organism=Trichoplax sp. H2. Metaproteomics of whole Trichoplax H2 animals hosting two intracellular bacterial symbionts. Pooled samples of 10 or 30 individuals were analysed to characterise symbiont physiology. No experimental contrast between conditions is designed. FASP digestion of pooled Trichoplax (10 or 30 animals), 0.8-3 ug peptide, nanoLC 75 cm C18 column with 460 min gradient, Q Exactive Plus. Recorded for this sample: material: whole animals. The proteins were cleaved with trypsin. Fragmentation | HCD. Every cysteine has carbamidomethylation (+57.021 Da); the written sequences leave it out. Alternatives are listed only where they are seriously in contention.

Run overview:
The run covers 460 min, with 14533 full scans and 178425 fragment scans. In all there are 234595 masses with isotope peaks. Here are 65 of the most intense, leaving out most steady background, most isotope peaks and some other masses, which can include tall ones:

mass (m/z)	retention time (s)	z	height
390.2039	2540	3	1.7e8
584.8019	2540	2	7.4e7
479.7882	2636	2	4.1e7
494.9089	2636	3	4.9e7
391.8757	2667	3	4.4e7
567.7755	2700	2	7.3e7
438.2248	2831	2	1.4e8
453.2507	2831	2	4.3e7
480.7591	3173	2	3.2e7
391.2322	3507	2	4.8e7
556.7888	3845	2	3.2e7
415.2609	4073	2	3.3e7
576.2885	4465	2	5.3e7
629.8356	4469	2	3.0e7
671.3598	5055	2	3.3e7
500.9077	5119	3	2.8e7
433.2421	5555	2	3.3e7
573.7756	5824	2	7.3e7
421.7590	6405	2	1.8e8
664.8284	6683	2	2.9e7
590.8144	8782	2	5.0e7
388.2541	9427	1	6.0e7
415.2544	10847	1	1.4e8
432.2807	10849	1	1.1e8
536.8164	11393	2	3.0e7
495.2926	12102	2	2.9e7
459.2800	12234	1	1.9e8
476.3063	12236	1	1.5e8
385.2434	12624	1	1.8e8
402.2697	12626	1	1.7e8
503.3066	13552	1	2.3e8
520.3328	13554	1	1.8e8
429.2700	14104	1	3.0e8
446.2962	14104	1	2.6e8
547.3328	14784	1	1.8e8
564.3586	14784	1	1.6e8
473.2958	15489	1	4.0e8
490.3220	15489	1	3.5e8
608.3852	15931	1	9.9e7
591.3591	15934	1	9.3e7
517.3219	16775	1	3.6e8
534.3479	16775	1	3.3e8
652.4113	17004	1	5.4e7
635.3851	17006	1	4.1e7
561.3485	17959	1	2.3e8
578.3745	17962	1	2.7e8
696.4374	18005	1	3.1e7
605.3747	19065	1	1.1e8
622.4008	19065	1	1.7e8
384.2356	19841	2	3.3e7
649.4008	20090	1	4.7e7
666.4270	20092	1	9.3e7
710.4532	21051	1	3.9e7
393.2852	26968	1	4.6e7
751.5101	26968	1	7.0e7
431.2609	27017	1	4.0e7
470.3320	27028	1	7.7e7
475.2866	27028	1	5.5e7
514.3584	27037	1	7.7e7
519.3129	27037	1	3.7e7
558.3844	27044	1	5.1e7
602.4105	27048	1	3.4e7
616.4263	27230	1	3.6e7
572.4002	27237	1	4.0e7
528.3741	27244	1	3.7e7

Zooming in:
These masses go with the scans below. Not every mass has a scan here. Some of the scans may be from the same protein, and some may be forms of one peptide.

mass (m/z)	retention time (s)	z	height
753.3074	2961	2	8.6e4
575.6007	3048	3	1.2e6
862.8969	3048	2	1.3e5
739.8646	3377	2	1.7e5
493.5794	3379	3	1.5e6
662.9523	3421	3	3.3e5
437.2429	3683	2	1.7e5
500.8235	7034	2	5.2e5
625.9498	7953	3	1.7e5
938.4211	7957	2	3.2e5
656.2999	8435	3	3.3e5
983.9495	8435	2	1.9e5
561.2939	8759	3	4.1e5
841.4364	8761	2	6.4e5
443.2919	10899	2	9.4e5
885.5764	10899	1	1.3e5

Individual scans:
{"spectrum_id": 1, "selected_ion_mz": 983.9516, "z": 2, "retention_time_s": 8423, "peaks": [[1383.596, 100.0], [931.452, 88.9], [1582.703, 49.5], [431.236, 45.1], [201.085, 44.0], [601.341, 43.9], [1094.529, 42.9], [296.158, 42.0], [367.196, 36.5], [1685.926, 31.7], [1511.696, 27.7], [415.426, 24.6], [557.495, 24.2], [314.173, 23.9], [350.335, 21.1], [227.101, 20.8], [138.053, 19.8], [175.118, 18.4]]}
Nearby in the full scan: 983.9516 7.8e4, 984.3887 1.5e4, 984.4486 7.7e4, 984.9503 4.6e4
Ions assigned: 175.118 y1 +R, 431.236 y4 +GQA, 601.341 y6 +GL, 931.452 y9 +SQD, 1094.529 y10 +Y, 1383.596 y12 +CE, 1582.703 y14 +AQ, 201.085 b2 +EA, 314.173 b3 +L, 296.158 b3-H2O, 367.196 b4-H2O
Ranking:
1) EALAAQCEYSQDGLGQAR (0.99)
From: SH3 domain-containing protein (TRIADDRAFT_55897, B3RW62, Trichoplax adhaerens)

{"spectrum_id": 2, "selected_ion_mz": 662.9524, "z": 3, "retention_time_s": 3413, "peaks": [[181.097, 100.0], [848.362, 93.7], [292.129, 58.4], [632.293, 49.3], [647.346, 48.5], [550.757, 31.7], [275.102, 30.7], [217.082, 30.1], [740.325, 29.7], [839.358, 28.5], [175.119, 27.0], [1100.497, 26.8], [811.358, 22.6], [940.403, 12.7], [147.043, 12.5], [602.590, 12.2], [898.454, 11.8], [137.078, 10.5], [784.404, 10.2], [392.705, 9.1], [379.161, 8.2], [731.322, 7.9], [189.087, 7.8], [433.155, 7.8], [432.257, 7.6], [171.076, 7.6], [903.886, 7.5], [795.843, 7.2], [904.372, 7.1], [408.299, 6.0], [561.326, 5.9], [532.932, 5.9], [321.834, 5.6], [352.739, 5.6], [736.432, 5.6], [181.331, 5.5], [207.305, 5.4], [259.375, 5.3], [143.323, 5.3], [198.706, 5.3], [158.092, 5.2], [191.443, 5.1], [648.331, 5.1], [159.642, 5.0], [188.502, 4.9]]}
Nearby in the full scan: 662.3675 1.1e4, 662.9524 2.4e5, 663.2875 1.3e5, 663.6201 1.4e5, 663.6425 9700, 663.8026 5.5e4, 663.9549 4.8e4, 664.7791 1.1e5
Ions assigned: 175.119 y1 +R, 432.257 y4 +SGI, 647.346 y6 +SQ, 784.404 y7 +H, 392.705 y7++, 898.454 y8 +N, 1100.497 y10 +SD, 550.757 y10++, 632.293 y11++ +Y, 740.325 y13++ +TD, 848.362 y15++ +SE, 292.129 b2 +YQ, 379.161 b3 +S, 158.092 y1-NH3, 731.322 y13-H2O++, 795.843 y14-H2O++, 839.358 y15-H2O++, 903.886 y16-NH3++, 275.102 b2-NH3, 189.087 SE-CO internal, 217.082 SE internal, 433.155 SETD internal
Ranking:
1) YQSETDYSDNHSQSGIR (0.99)
From: SH3 domain-containing protein (TRIADDRAFT_55897, B3RW62, Trichoplax adhaerens)

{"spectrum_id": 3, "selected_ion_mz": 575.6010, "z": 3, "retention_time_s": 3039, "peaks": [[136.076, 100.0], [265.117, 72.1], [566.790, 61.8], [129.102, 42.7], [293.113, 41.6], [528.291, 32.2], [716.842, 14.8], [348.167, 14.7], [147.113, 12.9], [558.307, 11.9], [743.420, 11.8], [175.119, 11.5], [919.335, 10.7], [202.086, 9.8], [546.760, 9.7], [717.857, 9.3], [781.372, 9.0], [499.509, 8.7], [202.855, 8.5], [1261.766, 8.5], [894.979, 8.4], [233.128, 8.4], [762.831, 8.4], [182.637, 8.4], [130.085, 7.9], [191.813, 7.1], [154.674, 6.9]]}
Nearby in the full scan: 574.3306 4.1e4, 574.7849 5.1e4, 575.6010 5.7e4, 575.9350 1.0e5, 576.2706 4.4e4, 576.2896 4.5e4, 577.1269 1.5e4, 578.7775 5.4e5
Ions assigned: 175.119 y1 +R, 528.291 y4 +PQQ, 743.420 y6 +SK, 566.790 y9++ +PYE, 716.842 y13++, 781.372 y14++ +E, 293.113 b2 +YE, 265.117 a2, 136.076 Y immonium
Ranking:
1) YEAGGDPYESKPQQR (0.90)
From: SH3 domain-containing protein (TRIADDRAFT_55897, B3RW62, Trichoplax adhaerens)

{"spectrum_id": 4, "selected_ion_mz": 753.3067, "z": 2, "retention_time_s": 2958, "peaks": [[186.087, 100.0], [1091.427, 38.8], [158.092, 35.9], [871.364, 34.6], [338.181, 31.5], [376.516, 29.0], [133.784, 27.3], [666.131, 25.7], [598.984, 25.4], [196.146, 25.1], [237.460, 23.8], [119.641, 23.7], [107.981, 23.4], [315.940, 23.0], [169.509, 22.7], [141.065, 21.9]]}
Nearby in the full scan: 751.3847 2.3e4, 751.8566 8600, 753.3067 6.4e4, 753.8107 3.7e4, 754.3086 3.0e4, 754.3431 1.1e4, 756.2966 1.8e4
Ions assigned: 338.181 y2 +YR, 871.364 y7, 186.087 b2 +NA, 158.092 a2
Ranking:
1) NANDGYGNM(ox)QSYR (0.90)
From: SH3 domain-containing protein (TRIADDRAFT_55897, B3RW62, Trichoplax adhaerens)

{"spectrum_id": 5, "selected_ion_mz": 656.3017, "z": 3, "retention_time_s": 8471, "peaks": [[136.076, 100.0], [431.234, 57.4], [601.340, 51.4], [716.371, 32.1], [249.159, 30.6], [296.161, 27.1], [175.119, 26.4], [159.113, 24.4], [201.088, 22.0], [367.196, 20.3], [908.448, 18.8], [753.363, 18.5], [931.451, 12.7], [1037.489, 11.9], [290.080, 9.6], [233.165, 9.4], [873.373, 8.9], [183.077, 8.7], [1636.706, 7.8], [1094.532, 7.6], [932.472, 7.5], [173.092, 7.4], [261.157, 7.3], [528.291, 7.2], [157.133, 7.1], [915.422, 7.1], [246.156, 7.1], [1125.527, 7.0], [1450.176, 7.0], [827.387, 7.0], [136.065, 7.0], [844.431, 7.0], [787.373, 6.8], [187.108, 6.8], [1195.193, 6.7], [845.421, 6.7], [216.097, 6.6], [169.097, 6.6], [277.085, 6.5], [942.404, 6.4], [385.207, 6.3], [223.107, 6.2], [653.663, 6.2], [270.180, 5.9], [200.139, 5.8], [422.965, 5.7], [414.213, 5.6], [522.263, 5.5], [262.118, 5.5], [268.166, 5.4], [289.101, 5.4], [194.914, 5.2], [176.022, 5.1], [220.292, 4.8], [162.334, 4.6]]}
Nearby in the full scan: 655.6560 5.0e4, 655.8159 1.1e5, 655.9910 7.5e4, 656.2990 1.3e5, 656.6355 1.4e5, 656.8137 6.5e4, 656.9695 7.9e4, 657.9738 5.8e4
The same neutral mass as scan 1, in a different charge state. The peaks in common include scan 1's b2, y1, y4, y6, y9 and y10.
Ions assigned: 175.119 y1 +R, 246.156 y2 +A, 431.234 y4 +GQ, 601.340 y6 +GL, 716.371 y7 +D, 844.431 y8 +Q, 931.451 y9 +S, 1094.532 y10 +Y, 201.088 b2 +EA, 385.207 b4 +LA, 873.373 b8, 414.213 y4-NH3, 827.387 y8-NH3, 1636.706 y15-NH3, 183.077 b2-H2O, 296.161 b3-H2O, 367.196 b4-H2O, 173.092 a2, 216.097 SQ internal, 290.080 CE internal, 136.076 Y immonium
Ranking:
1) EALAAQCEYSQDGLGQAR (0.99)
From: SH3 domain-containing protein (TRIADDRAFT_55897, B3RW62, Trichoplax adhaerens)

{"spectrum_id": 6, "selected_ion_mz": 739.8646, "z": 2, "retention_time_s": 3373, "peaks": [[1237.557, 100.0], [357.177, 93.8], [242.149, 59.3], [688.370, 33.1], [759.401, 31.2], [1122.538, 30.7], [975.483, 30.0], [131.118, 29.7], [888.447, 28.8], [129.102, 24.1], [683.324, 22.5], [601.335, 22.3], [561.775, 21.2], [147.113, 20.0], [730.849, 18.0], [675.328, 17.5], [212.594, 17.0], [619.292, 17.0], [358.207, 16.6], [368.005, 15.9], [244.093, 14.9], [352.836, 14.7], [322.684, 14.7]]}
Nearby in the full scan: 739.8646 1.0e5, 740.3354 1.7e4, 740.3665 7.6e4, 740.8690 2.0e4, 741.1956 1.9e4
Ions assigned: 147.113 y1 +K, 358.207 y3 +PN, 601.335 y5 +SR, 688.370 y6 +S, 759.401 y7 +A, 888.447 y8 +E, 975.483 y9 +S, 1122.538 y10 +F, 561.775 y10++, 1237.557 y11 +D, 619.292 y11++, 683.324 y12++ +Q, 242.149 b2 +IQ, 357.177 b3 +D, 129.102 y1-H2O, 730.849 precursor-H2O++, 244.093 QD internal
Ranking:
1) IQDFSEASSRPNK (0.99)
From: SH3 domain-containing protein (TRIADDRAFT_55897, B3RW62, Trichoplax adhaerens)

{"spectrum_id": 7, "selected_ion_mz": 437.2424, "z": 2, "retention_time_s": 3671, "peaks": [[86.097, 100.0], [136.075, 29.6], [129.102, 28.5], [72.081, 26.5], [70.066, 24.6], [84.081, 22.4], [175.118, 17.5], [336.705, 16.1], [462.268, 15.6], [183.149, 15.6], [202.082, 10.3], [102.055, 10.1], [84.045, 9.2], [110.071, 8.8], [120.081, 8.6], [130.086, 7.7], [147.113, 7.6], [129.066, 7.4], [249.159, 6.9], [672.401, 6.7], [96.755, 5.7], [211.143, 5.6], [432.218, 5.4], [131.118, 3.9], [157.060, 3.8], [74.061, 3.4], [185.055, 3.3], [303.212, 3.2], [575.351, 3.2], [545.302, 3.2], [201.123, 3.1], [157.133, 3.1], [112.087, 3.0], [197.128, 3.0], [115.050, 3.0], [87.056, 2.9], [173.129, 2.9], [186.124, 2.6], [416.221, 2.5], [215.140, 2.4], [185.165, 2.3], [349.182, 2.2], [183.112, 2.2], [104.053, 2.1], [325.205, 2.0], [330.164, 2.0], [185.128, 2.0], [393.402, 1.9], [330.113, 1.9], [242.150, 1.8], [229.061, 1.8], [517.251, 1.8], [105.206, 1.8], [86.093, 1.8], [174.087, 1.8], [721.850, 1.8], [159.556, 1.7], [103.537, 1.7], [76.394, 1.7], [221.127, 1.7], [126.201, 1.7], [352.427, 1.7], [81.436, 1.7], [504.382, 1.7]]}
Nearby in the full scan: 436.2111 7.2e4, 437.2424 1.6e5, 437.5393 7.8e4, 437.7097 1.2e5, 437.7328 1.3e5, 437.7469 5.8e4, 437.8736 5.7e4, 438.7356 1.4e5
Ions assigned: 175.118 y1 +R, 349.182 y3 +SS, 462.268 y4 +I, 575.351 y5 +I, 672.401 y6 +P, 336.705 y6++, 202.082 b2 +SN, 185.055 b2-NH3, 174.087 a2, 173.129 IS-CO internal, 183.112 IS-H2O internal, 183.149 PI-CO internal, 201.123 IS internal, 211.143 PI internal, 70.066 P immonium, 86.097 L/I immonium, 87.056 N immonium, 112.087 R-NH3 immonium
Ranking:
1) SNPIISSR (0.95)
From: SH3 domain-containing protein (TRIADDRAFT_55897, B3RW62, Trichoplax adhaerens)

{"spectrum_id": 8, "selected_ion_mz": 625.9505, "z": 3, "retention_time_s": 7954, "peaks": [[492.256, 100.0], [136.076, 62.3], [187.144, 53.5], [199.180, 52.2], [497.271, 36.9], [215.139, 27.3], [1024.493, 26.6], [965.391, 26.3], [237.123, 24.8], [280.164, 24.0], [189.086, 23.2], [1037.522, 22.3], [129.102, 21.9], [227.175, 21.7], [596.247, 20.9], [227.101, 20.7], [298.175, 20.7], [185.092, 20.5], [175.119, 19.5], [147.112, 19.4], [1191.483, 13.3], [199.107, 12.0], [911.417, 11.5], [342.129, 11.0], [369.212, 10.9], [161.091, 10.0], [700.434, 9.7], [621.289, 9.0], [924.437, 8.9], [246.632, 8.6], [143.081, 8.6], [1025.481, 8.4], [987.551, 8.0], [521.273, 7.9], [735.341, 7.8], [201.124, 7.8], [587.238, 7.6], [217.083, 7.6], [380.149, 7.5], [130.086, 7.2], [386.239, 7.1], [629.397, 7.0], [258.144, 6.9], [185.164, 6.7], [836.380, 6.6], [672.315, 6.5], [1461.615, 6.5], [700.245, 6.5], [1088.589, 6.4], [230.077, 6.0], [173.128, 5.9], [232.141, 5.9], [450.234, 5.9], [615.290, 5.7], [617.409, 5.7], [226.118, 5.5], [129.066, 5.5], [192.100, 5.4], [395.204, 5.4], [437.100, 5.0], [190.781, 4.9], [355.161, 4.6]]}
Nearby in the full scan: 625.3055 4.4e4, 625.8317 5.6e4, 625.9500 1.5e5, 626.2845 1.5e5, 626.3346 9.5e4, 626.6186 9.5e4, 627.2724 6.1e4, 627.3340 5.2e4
Ions assigned: 175.119 y1 +R, 232.141 y2 +G, 395.204 y3 +Y, 492.256 y4 +P, 246.632 y4++, 621.289 y5 +E, 735.341 y6 +N, 965.391 y8 +DD, 1191.483 y10 +PE, 596.247 y10++, 189.086 b2 +ST, 587.238 y10-H2O++, 355.161 b4-H2O, 161.091 a2, 258.144 a3, 280.164 PSL-H2O internal, 298.175 PSL internal, 342.129 PED internal, 369.212 PSLA internal, 497.271 PSLAQ internal, 700.245 PEDDNE internal, 136.076 Y immonium
Ranking:
1) STPSLAQPEDDNEPYGR (0.99)
From: SH3 domain-containing protein (TRIADDRAFT_55897, B3RW62, Trichoplax adhaerens)

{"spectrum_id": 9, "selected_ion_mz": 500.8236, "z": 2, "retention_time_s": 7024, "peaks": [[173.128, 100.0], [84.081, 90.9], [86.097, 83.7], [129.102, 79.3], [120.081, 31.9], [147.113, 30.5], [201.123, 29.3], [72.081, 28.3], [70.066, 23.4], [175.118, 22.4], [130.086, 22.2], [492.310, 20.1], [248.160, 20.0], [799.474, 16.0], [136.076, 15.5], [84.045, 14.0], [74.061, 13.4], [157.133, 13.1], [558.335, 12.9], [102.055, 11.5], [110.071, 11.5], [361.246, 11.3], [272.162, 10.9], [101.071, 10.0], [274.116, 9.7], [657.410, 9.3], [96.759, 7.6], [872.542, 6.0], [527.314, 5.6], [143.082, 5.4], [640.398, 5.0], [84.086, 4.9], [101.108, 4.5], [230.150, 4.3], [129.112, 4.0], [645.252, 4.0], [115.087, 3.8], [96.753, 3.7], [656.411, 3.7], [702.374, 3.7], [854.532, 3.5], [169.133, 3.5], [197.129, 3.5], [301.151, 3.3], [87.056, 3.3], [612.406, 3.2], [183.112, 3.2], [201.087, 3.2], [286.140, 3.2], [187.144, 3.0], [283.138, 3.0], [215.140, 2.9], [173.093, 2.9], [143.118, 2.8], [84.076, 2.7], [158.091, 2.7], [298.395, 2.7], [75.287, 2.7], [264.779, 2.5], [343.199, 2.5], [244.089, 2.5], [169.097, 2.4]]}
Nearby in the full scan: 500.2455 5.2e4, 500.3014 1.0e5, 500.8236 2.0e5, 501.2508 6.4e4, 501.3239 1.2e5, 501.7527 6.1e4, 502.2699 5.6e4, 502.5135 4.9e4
Ions assigned: 147.113 y1 +K, 248.160 y2 +T, 361.246 y3 +L, 872.542 y8, 301.151 b3 +KGD, 527.314 b5 +LI, 640.398 b6 +I, 854.532 b8 +LT, 129.102 y1-H2O, 130.086 y1-NH3, 230.150 y2-H2O, 169.097 b2-NH3, 283.138 b3-H2O, 101.108 a1, 612.406 a6, 492.310 precursor-NH3++, 286.140 GDL internal, 74.061 T immonium, 84.081 K-NH3 immonium, 86.097 L/I immonium
Ranking:
1) KGDLIILTK (0.99)
From: SH3 domain-containing protein (TRIADDRAFT_55897, B3RW62, Trichoplax adhaerens)
Probably mixed in: TVAAVAAQLR/2 at m/z 500.30, with 175.118 y1, 201.123 b2, 272.162 b3, 343.199 b4, 558.335 y5, 799.474 y8

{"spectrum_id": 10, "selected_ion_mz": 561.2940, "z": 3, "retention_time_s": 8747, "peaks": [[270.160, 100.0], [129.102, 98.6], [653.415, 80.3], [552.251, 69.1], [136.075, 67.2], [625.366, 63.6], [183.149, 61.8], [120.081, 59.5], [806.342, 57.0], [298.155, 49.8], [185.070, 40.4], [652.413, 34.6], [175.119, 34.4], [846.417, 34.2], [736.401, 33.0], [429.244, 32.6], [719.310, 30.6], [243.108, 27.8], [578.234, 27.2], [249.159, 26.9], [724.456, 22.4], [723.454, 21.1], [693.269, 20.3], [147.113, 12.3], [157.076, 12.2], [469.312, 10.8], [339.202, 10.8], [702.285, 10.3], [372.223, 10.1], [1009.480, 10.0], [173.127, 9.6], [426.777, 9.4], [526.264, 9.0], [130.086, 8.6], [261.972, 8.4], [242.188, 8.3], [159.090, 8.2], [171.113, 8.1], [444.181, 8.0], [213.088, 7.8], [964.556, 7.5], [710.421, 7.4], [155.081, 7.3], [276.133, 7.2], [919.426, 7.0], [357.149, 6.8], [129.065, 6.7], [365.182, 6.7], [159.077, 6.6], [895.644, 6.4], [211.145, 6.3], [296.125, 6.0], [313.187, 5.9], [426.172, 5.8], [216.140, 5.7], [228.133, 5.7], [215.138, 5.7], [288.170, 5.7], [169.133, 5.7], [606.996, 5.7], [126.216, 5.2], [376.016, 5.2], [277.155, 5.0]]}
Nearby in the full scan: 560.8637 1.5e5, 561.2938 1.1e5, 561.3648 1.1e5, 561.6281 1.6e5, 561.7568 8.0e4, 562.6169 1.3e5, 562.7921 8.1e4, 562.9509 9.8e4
Ions assigned: 147.113 y1 +K, 372.223 y3 +PQ, 429.244 y4 +G, 625.366 y6 +PV, 313.187 y6++, 243.108 b2 +NQ, 357.149 b3 +N, 444.181 b4 +S, 719.310 b6 +FQ, 129.102 y1-H2O, 130.086 y1-NH3, 736.401 y7-NH3, 426.172 b4-H2O, 702.285 b6-NH3, 339.202 QPI internal, 120.081 F immonium
Ranking:
1) NQNSFQPIQPVGPQK (0.99)
From: SH3 domain-containing protein (TRIADDRAFT_55897, B3RW62, Trichoplax adhaerens)

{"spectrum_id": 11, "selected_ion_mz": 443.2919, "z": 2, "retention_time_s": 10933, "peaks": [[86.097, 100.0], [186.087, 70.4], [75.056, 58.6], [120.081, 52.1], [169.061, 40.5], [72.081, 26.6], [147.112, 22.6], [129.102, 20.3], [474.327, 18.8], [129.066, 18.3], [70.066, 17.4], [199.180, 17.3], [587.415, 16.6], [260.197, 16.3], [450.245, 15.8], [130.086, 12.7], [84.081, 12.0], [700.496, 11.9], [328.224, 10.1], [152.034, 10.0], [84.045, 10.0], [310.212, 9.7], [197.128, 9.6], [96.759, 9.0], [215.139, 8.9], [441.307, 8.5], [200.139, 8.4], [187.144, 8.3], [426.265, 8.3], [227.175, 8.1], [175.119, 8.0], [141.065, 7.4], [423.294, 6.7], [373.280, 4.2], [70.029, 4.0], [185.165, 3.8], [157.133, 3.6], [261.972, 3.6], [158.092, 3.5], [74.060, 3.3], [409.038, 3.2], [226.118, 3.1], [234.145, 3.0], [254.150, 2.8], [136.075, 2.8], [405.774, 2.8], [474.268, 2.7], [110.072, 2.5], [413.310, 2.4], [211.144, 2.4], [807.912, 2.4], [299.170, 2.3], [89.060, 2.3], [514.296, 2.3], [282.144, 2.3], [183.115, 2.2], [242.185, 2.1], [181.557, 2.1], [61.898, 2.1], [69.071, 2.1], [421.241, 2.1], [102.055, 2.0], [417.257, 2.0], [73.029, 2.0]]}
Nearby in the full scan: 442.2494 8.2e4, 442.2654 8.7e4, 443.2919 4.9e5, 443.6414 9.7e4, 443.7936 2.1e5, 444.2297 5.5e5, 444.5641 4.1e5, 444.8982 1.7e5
Ions assigned: 147.112 y1 +K, 260.197 y2 +L, 373.280 y3 +L, 474.327 y4 +T, 587.415 y5 +I, 700.496 y6 +I, 186.087 b2 +GQ, 299.170 b3 +I, 129.102 y1-H2O, 130.086 y1-NH3, 242.185 y2-H2O, 405.774 y7-H2O++, 169.061 b2-NH3, 282.144 b3-NH3, 158.092 a2, 187.144 IT-CO internal, 197.128 IT-H2O internal, 199.180 II-CO internal, 215.139 IT internal, 227.175 II internal, 310.212 IIT-H2O internal, 328.224 IIT internal, 441.307 IITL internal, 74.060 T immonium, 84.045 Q-NH3 immonium, 84.081 K-NH3 immonium, 86.097 L/I immonium
Ranking:
1) GQIITLLK (0.99)
From: SH3 domain-containing protein (TRIADDRAFT_55897, B3RW62, Trichoplax adhaerens)

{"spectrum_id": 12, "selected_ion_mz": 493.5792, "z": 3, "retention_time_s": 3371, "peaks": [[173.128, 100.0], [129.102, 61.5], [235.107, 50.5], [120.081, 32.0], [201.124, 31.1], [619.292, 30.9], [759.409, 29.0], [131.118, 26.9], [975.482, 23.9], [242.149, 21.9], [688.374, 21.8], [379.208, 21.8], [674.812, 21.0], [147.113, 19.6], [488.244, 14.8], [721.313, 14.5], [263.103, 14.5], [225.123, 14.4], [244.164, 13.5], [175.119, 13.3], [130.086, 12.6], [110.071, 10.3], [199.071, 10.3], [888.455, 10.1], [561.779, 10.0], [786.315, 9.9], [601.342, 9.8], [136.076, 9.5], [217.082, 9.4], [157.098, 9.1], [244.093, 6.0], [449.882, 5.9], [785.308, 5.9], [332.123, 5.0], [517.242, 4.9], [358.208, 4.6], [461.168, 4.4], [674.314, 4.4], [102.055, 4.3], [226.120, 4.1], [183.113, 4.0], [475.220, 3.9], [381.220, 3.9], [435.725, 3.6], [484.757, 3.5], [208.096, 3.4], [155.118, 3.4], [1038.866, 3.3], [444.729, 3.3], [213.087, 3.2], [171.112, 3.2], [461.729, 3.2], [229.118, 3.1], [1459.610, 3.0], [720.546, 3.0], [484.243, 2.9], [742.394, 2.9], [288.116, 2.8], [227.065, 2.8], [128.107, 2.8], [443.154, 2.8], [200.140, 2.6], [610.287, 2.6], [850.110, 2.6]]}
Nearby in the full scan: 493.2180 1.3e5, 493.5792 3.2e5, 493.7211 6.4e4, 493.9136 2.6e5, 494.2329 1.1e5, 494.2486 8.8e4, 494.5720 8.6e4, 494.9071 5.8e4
The same neutral mass as scan 6, at another charge and at about the same time. Shared peaks include that scan's y3, y5, y6, y7, y8, y9, y10++ and y11++.
Ions assigned: 147.113 y1 +K, 358.208 y3 +PN, 601.342 y5 +SR, 688.374 y6 +S, 759.409 y7 +A, 888.455 y8 +E, 444.729 y8++, 975.482 y9 +S, 488.244 y9++, 561.779 y10++ +F, 619.292 y11++ +D, 242.149 b2 +IQ, 129.102 y1-H2O, 130.086 y1-NH3, 435.725 y8-H2O++, 610.287 y11-H2O++, 674.314 y12-H2O++, 674.812 y12-NH3++, 225.123 b2-NH3, 288.116 SEA internal, 102.055 E immonium, 120.081 F immonium
Ranking:
1) IQDFSEASSRPNK (0.99)
From: SH3 domain-containing protein (TRIADDRAFT_55897, B3RW62, Trichoplax adhaerens)

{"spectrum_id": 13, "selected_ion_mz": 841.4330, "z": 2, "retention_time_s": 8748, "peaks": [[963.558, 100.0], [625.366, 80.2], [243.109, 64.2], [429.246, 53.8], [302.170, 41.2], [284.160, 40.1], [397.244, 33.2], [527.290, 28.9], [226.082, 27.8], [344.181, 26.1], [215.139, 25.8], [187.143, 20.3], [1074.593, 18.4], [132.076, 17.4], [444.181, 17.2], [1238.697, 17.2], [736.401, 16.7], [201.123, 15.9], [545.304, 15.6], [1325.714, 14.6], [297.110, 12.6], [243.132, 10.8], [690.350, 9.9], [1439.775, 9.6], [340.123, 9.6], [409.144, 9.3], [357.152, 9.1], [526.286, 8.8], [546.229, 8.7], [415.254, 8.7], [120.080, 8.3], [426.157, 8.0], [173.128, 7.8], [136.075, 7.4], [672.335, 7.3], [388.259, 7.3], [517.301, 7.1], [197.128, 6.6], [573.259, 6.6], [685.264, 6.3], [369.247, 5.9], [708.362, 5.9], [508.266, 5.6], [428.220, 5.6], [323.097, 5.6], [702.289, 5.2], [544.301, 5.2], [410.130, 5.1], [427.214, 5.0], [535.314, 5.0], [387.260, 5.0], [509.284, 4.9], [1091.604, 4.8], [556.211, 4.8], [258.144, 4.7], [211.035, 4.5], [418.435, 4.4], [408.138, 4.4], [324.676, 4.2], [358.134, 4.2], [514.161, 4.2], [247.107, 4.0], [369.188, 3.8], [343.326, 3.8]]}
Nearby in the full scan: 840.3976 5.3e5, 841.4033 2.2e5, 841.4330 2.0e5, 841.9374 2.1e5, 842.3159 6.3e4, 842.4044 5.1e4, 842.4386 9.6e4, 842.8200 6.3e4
Same neutral mass as scan 10, in a different charge state and at about the same time. Recurring here: that scan's b2, b3, b4, y4 and y6.
Ions assigned: 429.246 y4, 625.366 y6 +PV, 963.558 y9 +PIQ, 1091.604 y10 +Q, 1238.697 y11 +F, 1325.714 y12 +S, 1439.775 y13 +N, 243.109 b2 +NQ, 357.152 b3 +N, 444.181 b4 +S, 258.144 y2-NH3, 736.401 y7-NH3, 1074.593 y10-NH3, 226.082 b2-NH3, 340.123 b3-NH3, 702.289 b6-NH3, 197.128 PV internal, 120.080 F immonium
Ranking:
1) NQNSFQPIQPVGPQK (0.99)
From: SH3 domain-containing protein (TRIADDRAFT_55897, B3RW62, Trichoplax adhaerens)

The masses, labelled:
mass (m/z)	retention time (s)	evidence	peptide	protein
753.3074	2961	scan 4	NANDGYGNM(ox)QSYR	SH3 domain-containing protein (B3RW62)
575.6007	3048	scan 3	YEAGGDPYESKPQQR	SH3 domain-containing protein (B3RW62)
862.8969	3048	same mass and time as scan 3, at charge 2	YEAGGDPYESKPQQR	SH3 domain-containing protein (B3RW62)
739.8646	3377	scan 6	IQDFSEASSRPNK	SH3 domain-containing protein (B3RW62)
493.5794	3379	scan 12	IQDFSEASSRPNK	SH3 domain-containing protein (B3RW62)
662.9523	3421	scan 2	YQSETDYSDNHSQSGIR	SH3 domain-containing protein (B3RW62)
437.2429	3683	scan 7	SNPIISSR	SH3 domain-containing protein (B3RW62)
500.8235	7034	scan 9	KGDLIILTK	SH3 domain-containing protein (B3RW62)
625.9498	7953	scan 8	STPSLAQPEDDNEPYGR	SH3 domain-containing protein (B3RW62)
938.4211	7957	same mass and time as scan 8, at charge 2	STPSLAQPEDDNEPYGR	SH3 domain-containing protein (B3RW62)
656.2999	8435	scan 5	EALAAQCEYSQDGLGQAR	SH3 domain-containing protein (B3RW62)
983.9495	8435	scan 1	EALAAQCEYSQDGLGQAR	SH3 domain-containing protein (B3RW62)
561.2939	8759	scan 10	NQNSFQPIQPVGPQK	SH3 domain-containing protein (B3RW62)
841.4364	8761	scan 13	NQNSFQPIQPVGPQK	SH3 domain-containing protein (B3RW62)
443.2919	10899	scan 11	GQIITLLK	SH3 domain-containing protein (B3RW62)
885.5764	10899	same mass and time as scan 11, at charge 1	GQIITLLK	SH3 domain-containing protein (B3RW62)

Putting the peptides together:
- Scans 1, 2, 3, 4, 5, 6, 7, 8, 9, 10, 11, 12 and 13: 10 peptides of SH3 domain-containing protein (TRIADDRAFT_55897, B3RW62, Trichoplax adhaerens). These scans cover residues 80-92, 448-455, 626-640, 697-713, 811-819, 850-867, 883-890, 933-945, 1052-1066 and 1089-1105 of its 1204 residues.